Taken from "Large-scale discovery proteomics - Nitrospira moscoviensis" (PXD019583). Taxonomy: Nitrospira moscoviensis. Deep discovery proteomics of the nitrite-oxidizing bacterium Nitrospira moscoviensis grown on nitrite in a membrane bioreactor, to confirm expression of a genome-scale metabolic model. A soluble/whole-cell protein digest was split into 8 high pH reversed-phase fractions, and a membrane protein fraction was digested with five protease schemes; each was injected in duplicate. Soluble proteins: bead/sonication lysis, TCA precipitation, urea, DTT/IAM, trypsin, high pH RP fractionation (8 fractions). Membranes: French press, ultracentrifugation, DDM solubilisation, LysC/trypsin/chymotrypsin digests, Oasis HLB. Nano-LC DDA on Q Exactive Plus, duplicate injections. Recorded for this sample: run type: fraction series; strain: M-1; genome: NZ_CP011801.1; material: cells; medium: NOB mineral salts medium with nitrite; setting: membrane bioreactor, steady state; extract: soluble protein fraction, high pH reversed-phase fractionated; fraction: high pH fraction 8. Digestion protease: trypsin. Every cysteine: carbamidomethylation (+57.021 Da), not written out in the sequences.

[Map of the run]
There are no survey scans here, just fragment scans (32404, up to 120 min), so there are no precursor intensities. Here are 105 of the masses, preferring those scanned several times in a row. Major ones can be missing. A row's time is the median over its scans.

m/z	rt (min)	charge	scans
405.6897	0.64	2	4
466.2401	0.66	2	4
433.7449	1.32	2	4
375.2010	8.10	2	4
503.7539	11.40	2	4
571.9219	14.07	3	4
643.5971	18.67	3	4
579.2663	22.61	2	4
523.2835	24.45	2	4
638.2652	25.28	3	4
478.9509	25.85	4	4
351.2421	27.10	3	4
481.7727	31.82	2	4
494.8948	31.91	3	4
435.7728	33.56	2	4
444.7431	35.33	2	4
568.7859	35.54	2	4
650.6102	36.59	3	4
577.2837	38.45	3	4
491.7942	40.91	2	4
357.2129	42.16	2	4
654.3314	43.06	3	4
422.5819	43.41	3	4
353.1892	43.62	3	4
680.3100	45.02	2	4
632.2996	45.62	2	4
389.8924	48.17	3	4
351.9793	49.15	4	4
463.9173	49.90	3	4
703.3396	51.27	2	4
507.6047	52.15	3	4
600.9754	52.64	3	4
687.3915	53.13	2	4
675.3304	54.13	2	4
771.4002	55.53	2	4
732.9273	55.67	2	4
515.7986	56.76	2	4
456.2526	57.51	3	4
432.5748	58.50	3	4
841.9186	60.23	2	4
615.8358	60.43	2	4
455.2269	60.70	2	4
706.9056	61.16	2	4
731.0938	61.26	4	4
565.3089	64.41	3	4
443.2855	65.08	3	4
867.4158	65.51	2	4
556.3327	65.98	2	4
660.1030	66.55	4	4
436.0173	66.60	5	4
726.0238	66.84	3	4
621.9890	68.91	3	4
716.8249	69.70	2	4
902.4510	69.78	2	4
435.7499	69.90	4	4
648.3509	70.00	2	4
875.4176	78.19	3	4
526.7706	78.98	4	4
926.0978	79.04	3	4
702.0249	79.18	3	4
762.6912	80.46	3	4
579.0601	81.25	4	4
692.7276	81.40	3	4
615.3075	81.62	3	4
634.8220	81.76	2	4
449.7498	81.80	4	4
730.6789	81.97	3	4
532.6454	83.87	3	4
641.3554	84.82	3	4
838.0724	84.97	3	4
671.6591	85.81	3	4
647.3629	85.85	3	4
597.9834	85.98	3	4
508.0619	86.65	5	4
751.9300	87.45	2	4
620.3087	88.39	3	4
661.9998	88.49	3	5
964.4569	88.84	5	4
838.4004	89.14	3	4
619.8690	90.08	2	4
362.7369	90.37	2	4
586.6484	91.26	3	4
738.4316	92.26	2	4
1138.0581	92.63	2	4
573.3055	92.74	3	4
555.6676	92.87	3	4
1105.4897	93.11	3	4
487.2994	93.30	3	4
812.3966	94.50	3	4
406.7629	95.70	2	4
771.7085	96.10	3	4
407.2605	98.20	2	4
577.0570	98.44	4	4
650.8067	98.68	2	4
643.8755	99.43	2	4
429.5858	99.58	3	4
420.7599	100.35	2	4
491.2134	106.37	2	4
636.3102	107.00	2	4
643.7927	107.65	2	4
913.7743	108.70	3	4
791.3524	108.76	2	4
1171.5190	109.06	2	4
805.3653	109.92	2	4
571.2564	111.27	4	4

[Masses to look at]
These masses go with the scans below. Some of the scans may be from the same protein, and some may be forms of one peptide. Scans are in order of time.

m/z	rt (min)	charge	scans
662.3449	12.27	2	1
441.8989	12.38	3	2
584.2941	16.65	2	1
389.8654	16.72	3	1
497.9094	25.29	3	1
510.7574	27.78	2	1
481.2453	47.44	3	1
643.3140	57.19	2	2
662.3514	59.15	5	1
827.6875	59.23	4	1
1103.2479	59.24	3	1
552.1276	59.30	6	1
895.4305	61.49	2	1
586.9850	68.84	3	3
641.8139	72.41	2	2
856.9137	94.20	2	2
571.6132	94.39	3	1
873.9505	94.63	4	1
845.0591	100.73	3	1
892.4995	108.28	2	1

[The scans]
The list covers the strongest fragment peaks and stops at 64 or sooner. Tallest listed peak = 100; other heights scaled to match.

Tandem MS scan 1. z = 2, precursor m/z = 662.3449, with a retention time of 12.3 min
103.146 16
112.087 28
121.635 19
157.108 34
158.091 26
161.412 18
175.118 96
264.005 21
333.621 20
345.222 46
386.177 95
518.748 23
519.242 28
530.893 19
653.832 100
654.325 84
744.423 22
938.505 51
Interpretation: RNDGHATINGLR
Conf.: 0.90
Close rivals: n/a
Annotation:
112.087  imm(R-NH3)
157.108  y1-H2O
158.091  y1-NH3
175.118  y1
345.222  y3
386.177  b3
518.748  b10^2
653.832  parent-NH3^2
744.423  y7
938.505  y9

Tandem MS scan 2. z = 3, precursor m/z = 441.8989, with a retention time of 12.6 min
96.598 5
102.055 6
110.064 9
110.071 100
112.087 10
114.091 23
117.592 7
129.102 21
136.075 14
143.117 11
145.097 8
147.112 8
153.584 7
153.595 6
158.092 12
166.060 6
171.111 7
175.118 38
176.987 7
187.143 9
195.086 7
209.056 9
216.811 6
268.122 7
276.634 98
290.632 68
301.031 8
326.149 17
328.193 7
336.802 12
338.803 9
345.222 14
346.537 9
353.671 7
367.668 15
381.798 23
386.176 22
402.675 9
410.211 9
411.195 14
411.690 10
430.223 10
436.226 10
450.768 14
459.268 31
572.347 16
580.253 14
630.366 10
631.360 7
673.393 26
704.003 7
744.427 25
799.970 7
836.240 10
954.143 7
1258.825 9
Same neutral mass as scan 1, at another charge and at about the same time. Shared peaks include scan 1's b3, y1, y3 and y7.
Interpretation: RNDGHATINGLR
Conf.: 0.99
Close rivals: n/a
Annotation:
110.071  imm(H)
112.087  imm(R-NH3)
143.117  internal GL-CO
158.092  y1-NH3
171.111  internal GL
175.118  y1
195.086  internal GH
290.632  b5^2
326.149  b6^2
328.193  y3-NH3
345.222  y3
367.668  b7-H2O^2
386.176  b3
436.226  parent-NH3^3
459.268  y4
572.347  y5
580.253  b5
673.393  y6
744.427  y7

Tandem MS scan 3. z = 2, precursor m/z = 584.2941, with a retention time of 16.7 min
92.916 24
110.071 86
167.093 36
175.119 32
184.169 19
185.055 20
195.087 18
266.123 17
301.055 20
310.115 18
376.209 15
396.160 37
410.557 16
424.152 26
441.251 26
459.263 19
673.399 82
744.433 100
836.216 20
Relative to scan 2, this peptide measures about 156.10 Da lighter. Shared peaks include that scan's y1, y4, y6 and y7. Moved by the same mass: that scan's b5 to 424.152 (b4 here).
Interpretation: NDGHATINGLR
Conf.: 0.99
Close rivals: n/a
Annotation:
110.071  imm(H)
167.093  internal GH-CO
175.119  y1
195.087  internal GH
266.123  internal GHA
310.115  internal DGH
396.160  a4
424.152  b4
441.251  y8^2
459.263  y4
673.399  y6
744.433  y7

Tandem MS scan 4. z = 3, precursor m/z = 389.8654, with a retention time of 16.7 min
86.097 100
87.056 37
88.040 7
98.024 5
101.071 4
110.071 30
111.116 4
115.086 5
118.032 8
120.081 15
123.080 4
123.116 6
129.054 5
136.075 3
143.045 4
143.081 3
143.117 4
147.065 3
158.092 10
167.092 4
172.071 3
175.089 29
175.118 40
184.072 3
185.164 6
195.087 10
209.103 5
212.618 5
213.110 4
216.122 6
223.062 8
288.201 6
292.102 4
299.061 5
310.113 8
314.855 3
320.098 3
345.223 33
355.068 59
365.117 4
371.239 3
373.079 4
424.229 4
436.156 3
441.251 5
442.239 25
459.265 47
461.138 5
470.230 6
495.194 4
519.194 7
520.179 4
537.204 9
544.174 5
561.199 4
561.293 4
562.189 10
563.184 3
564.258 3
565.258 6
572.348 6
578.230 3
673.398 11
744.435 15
The same neutral mass as scan 3, in a different charge state and at about the same time. The peaks in common include scan 3's y1, y4, y6, y7 and y8^2.
Interpretation: NDGHATINGLR
Conf.: 0.99
Close rivals: n/a
Annotation:
86.097  imm(L/I)
87.056  a1
88.040  imm(D)
110.071  imm(H)
158.092  y1-NH3
167.092  internal GH-CO
172.071  internal NG
175.118  y1
195.087  internal GH
209.103  internal HA
288.201  y2
310.113  internal DGH
345.223  y3
441.251  y8^2
442.239  y4-NH3
459.265  y4
495.194  b5
572.348  y5
578.230  b6-H2O
673.398  y6
744.435  y7

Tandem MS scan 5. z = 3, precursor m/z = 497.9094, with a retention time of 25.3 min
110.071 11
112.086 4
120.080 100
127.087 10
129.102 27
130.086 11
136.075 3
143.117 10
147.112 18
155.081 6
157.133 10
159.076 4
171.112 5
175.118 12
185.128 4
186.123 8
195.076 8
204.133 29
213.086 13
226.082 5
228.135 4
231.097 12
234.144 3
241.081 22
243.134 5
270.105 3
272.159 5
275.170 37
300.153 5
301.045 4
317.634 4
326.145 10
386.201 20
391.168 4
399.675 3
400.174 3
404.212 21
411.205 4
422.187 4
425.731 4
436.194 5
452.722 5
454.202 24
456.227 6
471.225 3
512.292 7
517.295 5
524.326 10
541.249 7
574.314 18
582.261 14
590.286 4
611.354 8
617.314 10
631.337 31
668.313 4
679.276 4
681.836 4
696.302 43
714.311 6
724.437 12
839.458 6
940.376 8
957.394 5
Interpretation: EEGRQNFGGIEAGK
Conf.: 0.99
Close rivals: n/a
Annotation:
112.086  imm(R-NH3)
120.080  imm(F)
129.102  y1-H2O
130.086  y1-NH3
143.117  internal GI-CO
147.112  y1
171.112  internal GI
186.123  y2-H2O
204.133  y2
228.135  internal GGI
231.097  a2
241.081  b2-H2O
243.134  internal IE
275.170  y3
300.153  internal GIE
386.201  y4-H2O
404.212  y4
422.187  b7-H2O^2
454.202  b4-H2O
456.227  internal GRQN
471.225  internal EGRQ
517.295  y5
574.314  y6
582.261  b5-H2O
617.314  y12^2
631.337  y7
681.836  y13^2
696.302  b6-H2O
714.311  b6

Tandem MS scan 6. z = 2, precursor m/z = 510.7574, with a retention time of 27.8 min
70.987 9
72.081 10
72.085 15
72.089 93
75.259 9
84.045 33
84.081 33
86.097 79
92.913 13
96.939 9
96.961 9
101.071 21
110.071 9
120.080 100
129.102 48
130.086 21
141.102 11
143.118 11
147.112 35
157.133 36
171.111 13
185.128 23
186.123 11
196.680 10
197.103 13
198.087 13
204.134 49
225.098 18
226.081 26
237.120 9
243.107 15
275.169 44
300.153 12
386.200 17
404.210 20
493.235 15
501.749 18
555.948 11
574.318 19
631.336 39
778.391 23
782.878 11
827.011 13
Compared with scan 5, the neutral mass is about 471.21 Da lighter. The peaks in common include that scan's y1, y2, y3, y4, y6 and y7. Moved by the same mass: that scan's b6 to 243.107 (b2 here).
Interpretation: QNFGGIEAGK
Conf.: 0.99
Close rivals: n/a
Annotation:
84.045  imm(E-H2O)
84.081  imm(K-NH3)
86.097  imm(L/I)
101.071  a1
120.080  imm(F)
129.102  y1-H2O
130.086  y1-NH3
143.118  internal GI-CO
147.112  y1
171.111  internal GI
186.123  y2-H2O
204.134  y2
225.098  b2-H2O
226.081  b2-NH3
243.107  b2
275.169  y3
300.153  internal GIE
386.200  y4-H2O
404.210  y4
501.749  parent-H2O^2
574.318  y6
631.336  y7
778.391  y8

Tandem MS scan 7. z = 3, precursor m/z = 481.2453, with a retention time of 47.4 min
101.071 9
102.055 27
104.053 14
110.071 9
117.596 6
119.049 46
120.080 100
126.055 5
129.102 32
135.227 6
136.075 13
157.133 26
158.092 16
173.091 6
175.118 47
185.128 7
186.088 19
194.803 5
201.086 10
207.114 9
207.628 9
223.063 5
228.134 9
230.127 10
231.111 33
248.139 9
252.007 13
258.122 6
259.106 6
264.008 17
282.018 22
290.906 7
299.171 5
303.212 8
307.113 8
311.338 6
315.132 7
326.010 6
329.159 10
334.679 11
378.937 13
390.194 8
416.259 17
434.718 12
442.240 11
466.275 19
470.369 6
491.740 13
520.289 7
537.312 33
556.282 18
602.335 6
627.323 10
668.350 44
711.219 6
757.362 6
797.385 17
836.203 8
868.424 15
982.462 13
Interpretation: QFALNAEMAYKR
Conf.: 0.99
Close rivals: n/a
Annotation:
101.071  a1
102.055  imm(E)
104.053  imm(M)
120.080  imm(F)
136.075  imm(Y)
157.133  internal AL-CO
158.092  y1-NH3
173.091  internal AE-CO
175.118  y1
185.128  internal AL
186.088  internal NA
201.086  internal AE
228.134  internal LN
248.139  a2
258.122  b2-H2O
259.106  b2-NH3
299.171  internal ALN
303.212  y2
329.159  b3-H2O
334.679  y5^2
390.194  y6-H2O^2
434.718  y7^2
442.240  b4-H2O
466.275  y3
491.740  y8^2
520.289  y4-NH3
537.312  y4
556.282  b5-H2O
627.323  b6-H2O
668.350  y5
797.385  y6
868.424  y7
982.462  y8

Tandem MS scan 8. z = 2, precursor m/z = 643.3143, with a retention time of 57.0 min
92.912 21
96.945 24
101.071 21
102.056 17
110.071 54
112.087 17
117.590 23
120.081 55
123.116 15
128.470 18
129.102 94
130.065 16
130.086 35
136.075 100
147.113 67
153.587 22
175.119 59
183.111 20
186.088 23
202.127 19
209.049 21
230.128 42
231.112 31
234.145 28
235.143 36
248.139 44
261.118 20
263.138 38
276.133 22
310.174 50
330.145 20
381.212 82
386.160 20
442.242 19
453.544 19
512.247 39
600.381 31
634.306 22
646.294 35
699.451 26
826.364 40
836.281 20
Compared with scan 7, this peptide measures about 156.10 Da lighter. Shifted by that mass: that scan's y2 to 147.113 (y1 here), y3 to 310.174 (y2 here), y4 to 381.212 (y3 here), y5 to 512.247 (y4 here), y8 to 826.364 (y7 here).
Interpretation: QFALNAEMAYK
Conf.: 0.99
Close rivals: n/a
Annotation:
101.071  a1
102.056  imm(E)
120.081  imm(F)
129.102  y1-H2O
130.086  y1-NH3
136.075  imm(Y)
147.113  y1
186.088  internal NA
248.139  a2
276.133  b2
310.174  y2
330.145  b3-NH3
381.212  y3
442.242  b4-H2O
512.247  y4
634.306  parent-H2O^2
826.364  y7

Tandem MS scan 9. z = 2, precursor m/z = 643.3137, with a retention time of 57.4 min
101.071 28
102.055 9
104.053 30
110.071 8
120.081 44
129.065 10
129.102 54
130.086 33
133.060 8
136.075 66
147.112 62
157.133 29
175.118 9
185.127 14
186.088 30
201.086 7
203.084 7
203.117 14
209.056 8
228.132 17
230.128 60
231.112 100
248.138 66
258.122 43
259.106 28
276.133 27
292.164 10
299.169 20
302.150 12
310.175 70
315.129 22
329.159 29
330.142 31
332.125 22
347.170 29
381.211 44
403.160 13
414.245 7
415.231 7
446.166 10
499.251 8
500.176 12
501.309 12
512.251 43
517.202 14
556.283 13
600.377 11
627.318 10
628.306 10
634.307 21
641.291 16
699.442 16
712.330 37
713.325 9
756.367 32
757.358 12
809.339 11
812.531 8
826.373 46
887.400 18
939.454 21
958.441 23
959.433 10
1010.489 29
Same precursor as scan 8 and at about the same time. Recurring here: that scan's b2, y1, y2, y3, y4 and y7.
Interpretation: QFALNAEMAYK
Conf.: 0.99
Close rivals: n/a
Annotation:
101.071  a1
102.055  imm(E)
104.053  imm(M)
120.081  imm(F)
129.102  y1-H2O
130.086  y1-NH3
136.075  imm(Y)
147.112  y1
157.133  internal AL-CO
185.127  internal AL
186.088  internal NA
201.086  internal AE
203.084  internal MA
228.132  internal LN
248.138  a2
258.122  b2-H2O
259.106  b2-NH3
276.133  b2
292.164  y2-H2O
299.169  internal ALN
310.175  y2
315.129  internal NAE
329.159  b3-H2O
330.142  b3-NH3
332.125  internal AEM
347.170  b3
381.211  y3
403.160  internal AEMA
446.166  internal NAEM
512.251  y4
556.283  b5-H2O
627.318  b6-H2O
628.306  b6-NH3
634.307  parent-H2O^2
641.291  y5
712.330  y6
756.367  b7-H2O
809.339  y7-NH3
826.373  y7
887.400  b8-H2O
939.454  y8
958.441  b9-H2O
959.433  b9-NH3
1010.489  y9

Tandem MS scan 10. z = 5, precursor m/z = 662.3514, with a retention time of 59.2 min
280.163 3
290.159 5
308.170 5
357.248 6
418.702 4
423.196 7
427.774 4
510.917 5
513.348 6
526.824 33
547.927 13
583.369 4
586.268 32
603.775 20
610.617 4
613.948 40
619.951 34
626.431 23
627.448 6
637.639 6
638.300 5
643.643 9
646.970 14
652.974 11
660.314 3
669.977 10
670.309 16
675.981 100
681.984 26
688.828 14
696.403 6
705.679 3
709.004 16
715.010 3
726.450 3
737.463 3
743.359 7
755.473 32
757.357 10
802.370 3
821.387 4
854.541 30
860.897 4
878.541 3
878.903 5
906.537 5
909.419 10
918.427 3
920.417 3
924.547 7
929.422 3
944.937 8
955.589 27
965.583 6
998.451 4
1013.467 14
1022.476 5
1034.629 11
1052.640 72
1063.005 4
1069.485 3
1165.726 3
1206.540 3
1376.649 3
Interpretation: HAVDQERPSADLGHQDTVSVLPTVELRPIK
Conf.: 0.99
Close rivals: n/a
Annotation:
290.159  b3-H2O
308.170  b3
357.248  y3
418.702  b7^2
423.196  b4
427.774  y7^2
513.348  y4
526.824  y9^2
547.927  b15^3
583.369  y10^2
586.268  b16^3
603.775  b11^2
619.951  b17^3
626.431  y5
652.974  b18^3
660.314  b12^2
681.984  b19^3
688.828  b13^2
696.403  internal PTVELR
715.010  b20^3
737.463  y6-H2O
755.473  y6
757.357  b14^2
821.387  b15^2
854.541  y7
878.903  b16^2
920.417  b17-H2O^2
929.422  b17^2
955.589  y8
1013.467  b19-H2O^2
1022.476  b19^2
1034.629  y9-H2O
1052.640  y9
1063.005  b20-H2O^2
1165.726  y10
1206.540  b11
1376.649  b13

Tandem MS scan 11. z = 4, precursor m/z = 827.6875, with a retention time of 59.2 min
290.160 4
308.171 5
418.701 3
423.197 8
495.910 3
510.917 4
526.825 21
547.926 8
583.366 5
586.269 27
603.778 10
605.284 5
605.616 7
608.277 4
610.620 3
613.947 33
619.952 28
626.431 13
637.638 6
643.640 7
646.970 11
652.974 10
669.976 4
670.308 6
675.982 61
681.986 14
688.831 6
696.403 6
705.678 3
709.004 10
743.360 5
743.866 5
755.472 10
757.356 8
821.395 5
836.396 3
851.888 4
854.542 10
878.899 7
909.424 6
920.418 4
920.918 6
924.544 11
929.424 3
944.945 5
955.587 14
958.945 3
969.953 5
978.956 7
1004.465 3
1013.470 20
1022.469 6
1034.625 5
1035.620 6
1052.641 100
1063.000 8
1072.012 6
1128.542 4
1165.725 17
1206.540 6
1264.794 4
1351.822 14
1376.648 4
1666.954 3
Same neutral mass as scan 10, at another charge and at about the same time. Shared peaks include that scan's y5, y6, y7, y8, y9, y9^2, y10 and y10^2.
Interpretation: HAVDQERPSADLGHQDTVSVLPTVELRPIK
Conf.: 0.99
Close rivals: n/a
Annotation:
290.160  b3-H2O
308.171  b3
418.701  b7^2
423.197  b4
526.825  y9^2
547.926  b15^3
583.366  y10^2
586.269  b16^3
603.778  b11^2
619.952  b17^3
626.431  y5
652.974  b18^3
681.986  b19^3
688.831  b13^2
696.403  internal PTVELR
755.472  y6
757.356  b14^2
821.395  b15^2
836.396  b7
854.542  y7
878.899  b16^2
920.418  b17-H2O^2
920.918  b17-NH3^2
929.424  b17^2
955.587  y8
969.953  b18-H2O^2
978.956  b18^2
1013.470  b19-H2O^2
1022.469  b19^2
1034.625  y9-H2O
1035.620  y9-NH3
1052.641  y9
1063.000  b20-H2O^2
1072.012  b20^2
1128.542  b21^2
1165.725  y10
1206.540  b11
1264.794  y11
1351.822  y12
1376.648  b13
1666.954  y15

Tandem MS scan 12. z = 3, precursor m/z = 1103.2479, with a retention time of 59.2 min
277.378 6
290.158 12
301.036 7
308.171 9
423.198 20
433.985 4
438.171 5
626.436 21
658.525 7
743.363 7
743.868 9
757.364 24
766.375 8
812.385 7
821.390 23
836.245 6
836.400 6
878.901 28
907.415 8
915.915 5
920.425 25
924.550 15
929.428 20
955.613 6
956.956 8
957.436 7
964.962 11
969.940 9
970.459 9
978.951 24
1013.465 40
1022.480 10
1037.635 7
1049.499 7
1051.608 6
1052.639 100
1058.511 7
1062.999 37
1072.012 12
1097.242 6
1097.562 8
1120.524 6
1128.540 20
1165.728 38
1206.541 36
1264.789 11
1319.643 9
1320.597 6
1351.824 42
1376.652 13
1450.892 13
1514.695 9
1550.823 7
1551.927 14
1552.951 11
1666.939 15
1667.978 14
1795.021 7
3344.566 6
Same neutral mass as scan 11, in a different charge state and at about the same time. The peaks in common include scan 11's b19^2, b20^2, b21^2, y5, y9, y10, y11 and y12.
Interpretation: HAVDQERPSADLGHQDTVSVLPTVELRPIK
Conf.: 0.99
Close rivals: n/a
Annotation:
290.158  b3-H2O
308.171  b3
423.198  b4
438.171  internal GHQD
626.436  y5
757.364  b14^2
812.385  b15-H2O^2
821.390  b15^2
836.400  b7
878.901  b16^2
920.425  b17-H2O^2
929.428  b17^2
969.940  b18-H2O^2
970.459  b18-NH3^2
978.951  b18^2
1013.465  b19-H2O^2
1022.480  b19^2
1051.608  y19^2
1052.639  y9
1062.999  b20-H2O^2
1072.012  b20^2
1097.242  parent-H2O^3
1097.562  parent-NH3^3
1128.540  b21^2
1165.728  y10
1206.541  b11
1264.789  y11
1319.643  b12
1351.824  y12
1376.652  b13
1450.892  y13
1551.927  y14
1795.021  y16

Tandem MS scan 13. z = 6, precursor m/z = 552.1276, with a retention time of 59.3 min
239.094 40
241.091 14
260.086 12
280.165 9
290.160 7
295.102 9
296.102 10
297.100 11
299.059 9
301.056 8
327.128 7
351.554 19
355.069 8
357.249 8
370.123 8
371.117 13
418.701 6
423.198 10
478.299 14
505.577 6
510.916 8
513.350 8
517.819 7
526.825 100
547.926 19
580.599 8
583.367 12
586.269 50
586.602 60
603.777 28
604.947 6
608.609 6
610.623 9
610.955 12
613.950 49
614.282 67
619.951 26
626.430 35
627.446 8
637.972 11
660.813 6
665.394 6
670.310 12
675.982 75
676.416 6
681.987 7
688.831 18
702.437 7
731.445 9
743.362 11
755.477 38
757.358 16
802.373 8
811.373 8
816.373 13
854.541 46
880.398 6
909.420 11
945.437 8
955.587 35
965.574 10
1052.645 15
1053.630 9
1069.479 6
The same neutral mass as scan 12, at another charge and at about the same time. Recurring here: scan 12's b4, b14^2, y5 and y9.
Interpretation: HAVDQERPSADLGHQDTVSVLPTVELRPIK
Conf.: 0.99
Close rivals: n/a
Annotation:
290.160  b3-H2O
351.554  y9^3
357.249  y3
418.701  b7^2
423.198  b4
478.299  y8^2
513.350  y4
517.819  y9-H2O^2
526.825  y9^2
547.926  b15^3
583.367  y10^2
586.269  b16^3
586.602  b16^3 iso1
603.777  b11^2
619.951  b17^3
626.430  y5
676.416  y12^2
681.987  b19^3
688.831  b13^2
755.477  y6
757.358  b14^2
854.541  y7
955.587  y8
1052.645  y9

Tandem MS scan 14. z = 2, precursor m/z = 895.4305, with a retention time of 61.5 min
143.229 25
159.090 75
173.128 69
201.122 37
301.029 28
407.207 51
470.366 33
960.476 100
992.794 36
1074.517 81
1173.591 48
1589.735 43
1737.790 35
Interpretation: TVTGEEVNPELVDMTR
Conf.: 0.90
Close rivals: n/a
Annotation:
173.128  a2
201.122  b2
407.207  y3
960.476  y8
1074.517  y9
1173.591  y10
1589.735  y14

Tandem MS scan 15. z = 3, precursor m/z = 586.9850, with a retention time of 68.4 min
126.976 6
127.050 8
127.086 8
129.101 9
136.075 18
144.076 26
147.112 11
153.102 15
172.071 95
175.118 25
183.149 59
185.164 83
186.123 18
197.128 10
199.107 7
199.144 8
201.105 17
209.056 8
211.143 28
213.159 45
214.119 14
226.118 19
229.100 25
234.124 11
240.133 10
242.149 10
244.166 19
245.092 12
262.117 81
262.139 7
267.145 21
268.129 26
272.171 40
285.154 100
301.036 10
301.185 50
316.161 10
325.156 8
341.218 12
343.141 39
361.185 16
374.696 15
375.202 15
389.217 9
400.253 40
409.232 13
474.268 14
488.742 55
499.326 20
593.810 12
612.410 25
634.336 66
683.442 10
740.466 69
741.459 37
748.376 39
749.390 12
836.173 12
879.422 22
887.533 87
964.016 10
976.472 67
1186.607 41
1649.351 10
Interpretation: VLFNVPLPMNPQHPR
Conf.: 0.99
Close rivals: n/a
Annotation:
175.118  y1
185.164  a2
213.159  b2
272.171  y2
343.141  internal PMN
361.185  internal FNV
374.696  y6^2
375.202  internal LFN
409.232  y3
474.268  b4
488.742  y8^2
593.810  y10^2
634.336  y5
748.376  y6
879.422  y7
976.472  y8
1186.607  y10
Looks chimeric with: NGLFGAIVVGPK, charge 2, m/z 586.34; its peaks: y1 147.112, b2 172.071, y2 244.166, b3 285.154, y3 301.185, y4 400.253, y5 499.326, y6 612.410, y7 683.442, y8 740.466, y9 887.533

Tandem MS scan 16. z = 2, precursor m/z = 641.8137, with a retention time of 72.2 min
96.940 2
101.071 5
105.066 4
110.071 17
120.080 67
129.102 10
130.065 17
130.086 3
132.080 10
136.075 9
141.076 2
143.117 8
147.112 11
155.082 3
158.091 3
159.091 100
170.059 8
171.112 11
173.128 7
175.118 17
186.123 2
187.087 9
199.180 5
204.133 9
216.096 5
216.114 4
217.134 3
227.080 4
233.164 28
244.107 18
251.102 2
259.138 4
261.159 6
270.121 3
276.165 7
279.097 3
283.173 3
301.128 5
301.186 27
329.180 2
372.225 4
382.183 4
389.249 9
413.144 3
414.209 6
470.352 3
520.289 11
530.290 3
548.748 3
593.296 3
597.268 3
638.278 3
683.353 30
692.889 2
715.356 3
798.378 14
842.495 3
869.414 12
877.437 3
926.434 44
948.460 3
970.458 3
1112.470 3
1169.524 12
Interpretation: LGWGADYMLTR
Conf.: 0.99
Close rivals: n/a
Annotation:
136.075  imm(Y)
143.117  a2
158.091  y1-NH3
159.091  imm(W)
171.112  b2
175.118  y1
216.114  internal GW-CO
244.107  internal GW
251.102  internal DY-CO
259.138  y2-NH3
276.165  y2
279.097  internal DY
301.128  internal GWG
372.225  y3-NH3
389.249  y3
414.209  b4
520.289  y4
683.353  y5
798.378  y6
869.414  y7
926.434  y8
1169.524  y10

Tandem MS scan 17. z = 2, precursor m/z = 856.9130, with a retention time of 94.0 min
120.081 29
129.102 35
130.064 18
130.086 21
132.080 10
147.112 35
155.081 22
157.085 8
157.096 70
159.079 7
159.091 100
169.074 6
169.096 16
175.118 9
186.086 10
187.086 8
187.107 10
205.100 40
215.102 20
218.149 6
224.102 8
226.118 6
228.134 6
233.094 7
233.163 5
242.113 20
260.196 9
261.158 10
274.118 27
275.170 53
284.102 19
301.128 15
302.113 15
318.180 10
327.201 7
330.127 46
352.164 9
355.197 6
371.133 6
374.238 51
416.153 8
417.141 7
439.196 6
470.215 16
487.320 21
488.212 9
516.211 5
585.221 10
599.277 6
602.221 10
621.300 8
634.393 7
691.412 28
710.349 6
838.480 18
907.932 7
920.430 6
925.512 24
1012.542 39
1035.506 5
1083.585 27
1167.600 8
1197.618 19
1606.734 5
Interpretation: VDDWNASSFGFLVGAK
Conf.: 0.99
Close rivals: n/a
Annotation:
120.081  imm(F)
129.102  y1-H2O
130.086  y1-NH3
147.112  y1
157.096  internal VG
159.091  imm(W)
186.086  internal NA
187.107  a2
215.102  b2
218.149  y2
228.134  internal VGA
233.163  internal FL-CO
261.158  internal FL
274.118  internal DW-CO
275.170  y3
301.128  internal WN
302.113  internal DW
318.180  internal GFL
330.127  b3
352.164  internal FGF
374.238  y4
416.153  internal DWN
417.141  internal DDW
439.196  internal SFGF
487.320  y5
488.212  a4
516.211  b4
634.393  y6
691.412  y7
838.480  y8
925.512  y9
1012.542  y10
1083.585  y11
1197.618  y12

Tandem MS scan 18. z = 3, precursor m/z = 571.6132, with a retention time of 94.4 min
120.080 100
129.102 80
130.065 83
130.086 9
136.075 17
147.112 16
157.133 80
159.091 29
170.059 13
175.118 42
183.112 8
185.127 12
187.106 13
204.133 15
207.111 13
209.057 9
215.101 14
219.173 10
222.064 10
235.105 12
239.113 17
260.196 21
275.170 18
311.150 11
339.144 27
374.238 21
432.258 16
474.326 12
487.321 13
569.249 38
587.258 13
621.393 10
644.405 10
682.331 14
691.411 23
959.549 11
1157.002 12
Same neutral mass as scan 17, in a different charge state and at about the same time. Recurring here: scan 17's b2, y1, y3, y4, y5 and y7.
Interpretation: VDDWNASSFGFLVGAK
Conf.: 0.90
Close rivals: n/a
Annotation:
120.080  imm(F)
129.102  y1-H2O
130.086  y1-NH3
147.112  y1
159.091  imm(W)
187.106  a2
215.101  b2
275.170  y3
374.238  y4
487.321  y5
691.411  y7

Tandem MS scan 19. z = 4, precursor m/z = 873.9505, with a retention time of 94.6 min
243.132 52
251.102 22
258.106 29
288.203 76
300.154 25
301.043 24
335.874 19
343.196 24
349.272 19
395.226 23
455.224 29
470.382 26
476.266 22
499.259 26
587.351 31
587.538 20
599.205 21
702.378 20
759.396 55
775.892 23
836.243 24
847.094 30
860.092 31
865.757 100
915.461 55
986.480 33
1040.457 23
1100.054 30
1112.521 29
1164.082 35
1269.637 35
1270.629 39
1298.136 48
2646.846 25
Interpretation: ELLGLAEGIGPDGALLVRPSSAFDDTHGDAVEIR as its M+2 isotope
Conf.: 0.90
Close rivals: n/a
Annotation:
243.132  b2
258.106  internal AEG
288.203  y2
300.154  internal EGI
395.226  b4-H2O
499.259  y9^2
587.351  y5
702.378  y6
759.396  y7
865.757  y25^3
986.480  y18^2
1112.521  y10
1269.637  y24^2
1298.136  y25^2

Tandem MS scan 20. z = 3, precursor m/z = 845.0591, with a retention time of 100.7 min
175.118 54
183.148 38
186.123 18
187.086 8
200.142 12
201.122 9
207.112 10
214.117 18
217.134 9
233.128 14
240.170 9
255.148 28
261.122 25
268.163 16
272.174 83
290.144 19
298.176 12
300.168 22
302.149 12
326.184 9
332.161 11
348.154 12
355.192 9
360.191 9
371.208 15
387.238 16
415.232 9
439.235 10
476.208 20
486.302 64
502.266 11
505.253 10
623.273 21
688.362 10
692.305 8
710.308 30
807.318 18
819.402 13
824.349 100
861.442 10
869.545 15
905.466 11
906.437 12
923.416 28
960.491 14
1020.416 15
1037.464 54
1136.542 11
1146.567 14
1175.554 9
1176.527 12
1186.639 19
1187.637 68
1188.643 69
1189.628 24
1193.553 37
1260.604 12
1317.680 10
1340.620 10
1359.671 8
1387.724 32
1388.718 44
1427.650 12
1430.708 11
Interpretation: FGPISPYVNMSFGVNVNSFGEDR
Conf.: 0.99
Close rivals: n/a
Annotation:
175.118  y1
187.086  b2-H2O
268.163  internal GPI
290.144  y2
298.176  internal PIS
302.149  b3
348.154  internal SPY
360.191  internal PYV
387.238  a4
415.232  b4
476.208  y4
502.266  b5
623.273  y5
692.305  internal PYVNMS
710.308  y6
807.318  y7-NH3
824.349  y7
861.442  b8
923.416  y8
1037.464  y9
1175.554  b11-H2O
1176.527  b11-NH3
1193.553  b11
1340.620  b12
1427.650  y13

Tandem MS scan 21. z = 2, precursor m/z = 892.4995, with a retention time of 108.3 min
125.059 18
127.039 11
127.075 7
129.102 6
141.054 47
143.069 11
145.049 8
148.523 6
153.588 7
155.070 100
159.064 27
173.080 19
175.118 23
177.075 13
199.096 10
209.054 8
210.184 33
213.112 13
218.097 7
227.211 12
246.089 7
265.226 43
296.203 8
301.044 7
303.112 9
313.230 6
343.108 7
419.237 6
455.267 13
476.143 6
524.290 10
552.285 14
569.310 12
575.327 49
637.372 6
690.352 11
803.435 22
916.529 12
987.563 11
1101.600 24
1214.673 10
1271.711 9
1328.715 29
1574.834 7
Interpretation: no reliable match

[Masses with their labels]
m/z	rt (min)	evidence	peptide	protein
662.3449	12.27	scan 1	RNDGHATINGLR	Outer membrane protein beta-barrel domain-containing protein (A0A0K2G798)
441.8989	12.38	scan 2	RNDGHATINGLR	Outer membrane protein beta-barrel domain-containing protein (A0A0K2G798)
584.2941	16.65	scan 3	NDGHATINGLR	Outer membrane protein beta-barrel domain-containing protein (A0A0K2G798)
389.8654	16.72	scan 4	NDGHATINGLR	Outer membrane protein beta-barrel domain-containing protein (A0A0K2G798)
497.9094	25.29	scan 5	EEGRQNFGGIEAGK	Outer membrane protein beta-barrel domain-containing protein (A0A0K2G798)
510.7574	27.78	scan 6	QNFGGIEAGK	Outer membrane protein beta-barrel domain-containing protein (A0A0K2G798)
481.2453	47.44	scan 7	QFALNAEMAYKR	Outer membrane protein beta-barrel domain-containing protein (A0A0K2G798)
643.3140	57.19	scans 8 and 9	QFALNAEMAYK	Outer membrane protein beta-barrel domain-containing protein (A0A0K2G798)
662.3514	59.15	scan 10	HAVDQERPSADLGHQDTVSVLPTVELRPIK	Outer membrane protein beta-barrel domain-containing protein (A0A0K2G798)
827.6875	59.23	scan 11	HAVDQERPSADLGHQDTVSVLPTVELRPIK	Outer membrane protein beta-barrel domain-containing protein (A0A0K2G798)
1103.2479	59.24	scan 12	HAVDQERPSADLGHQDTVSVLPTVELRPIK	Outer membrane protein beta-barrel domain-containing protein (A0A0K2G798)
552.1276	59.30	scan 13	HAVDQERPSADLGHQDTVSVLPTVELRPIK	Outer membrane protein beta-barrel domain-containing protein (A0A0K2G798)
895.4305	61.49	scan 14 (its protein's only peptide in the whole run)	TVTGEEVNPELVDMTR	actP (rests on one peptide)
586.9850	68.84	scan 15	VLFNVPLPMNPQHPR	Uncharacterized protein (A0A0K2GHD6)
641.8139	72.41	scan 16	LGWGADYMLTR	Outer membrane protein beta-barrel domain-containing protein (A0A0K2G798)
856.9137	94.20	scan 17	VDDWNASSFGFLVGAK	Outer membrane protein beta-barrel domain-containing protein (A0A0K2G798)
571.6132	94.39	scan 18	VDDWNASSFGFLVGAK	Outer membrane protein beta-barrel domain-containing protein (A0A0K2G798)
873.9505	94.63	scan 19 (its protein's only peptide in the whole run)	ELLGLAEGIGPDGALLVRPSSAFDDTHGDAVEIR as its M+2 isotope	biotin--[biotin carboxyl-carrier protein] ligase (A0A0K2GD54) (rests on one peptide)
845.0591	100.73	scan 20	FGPISPYVNMSFGVNVNSFGEDR	Outer membrane protein beta-barrel domain-containing protein (A0A0K2G798)
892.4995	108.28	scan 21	unlabelled	-

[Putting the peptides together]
- Scans 1, 2, 3, 4, 5, 6, 7, 8, 9, 10, 11, 12, 13, 16, 17, 18 and 20: 10 peptides of Outer membrane protein beta-barrel domain-containing protein (NITMOv2_0306, A0A0K2G798). These scans cover residues 30-43, 96-148 and 163-212 of its 215 residues.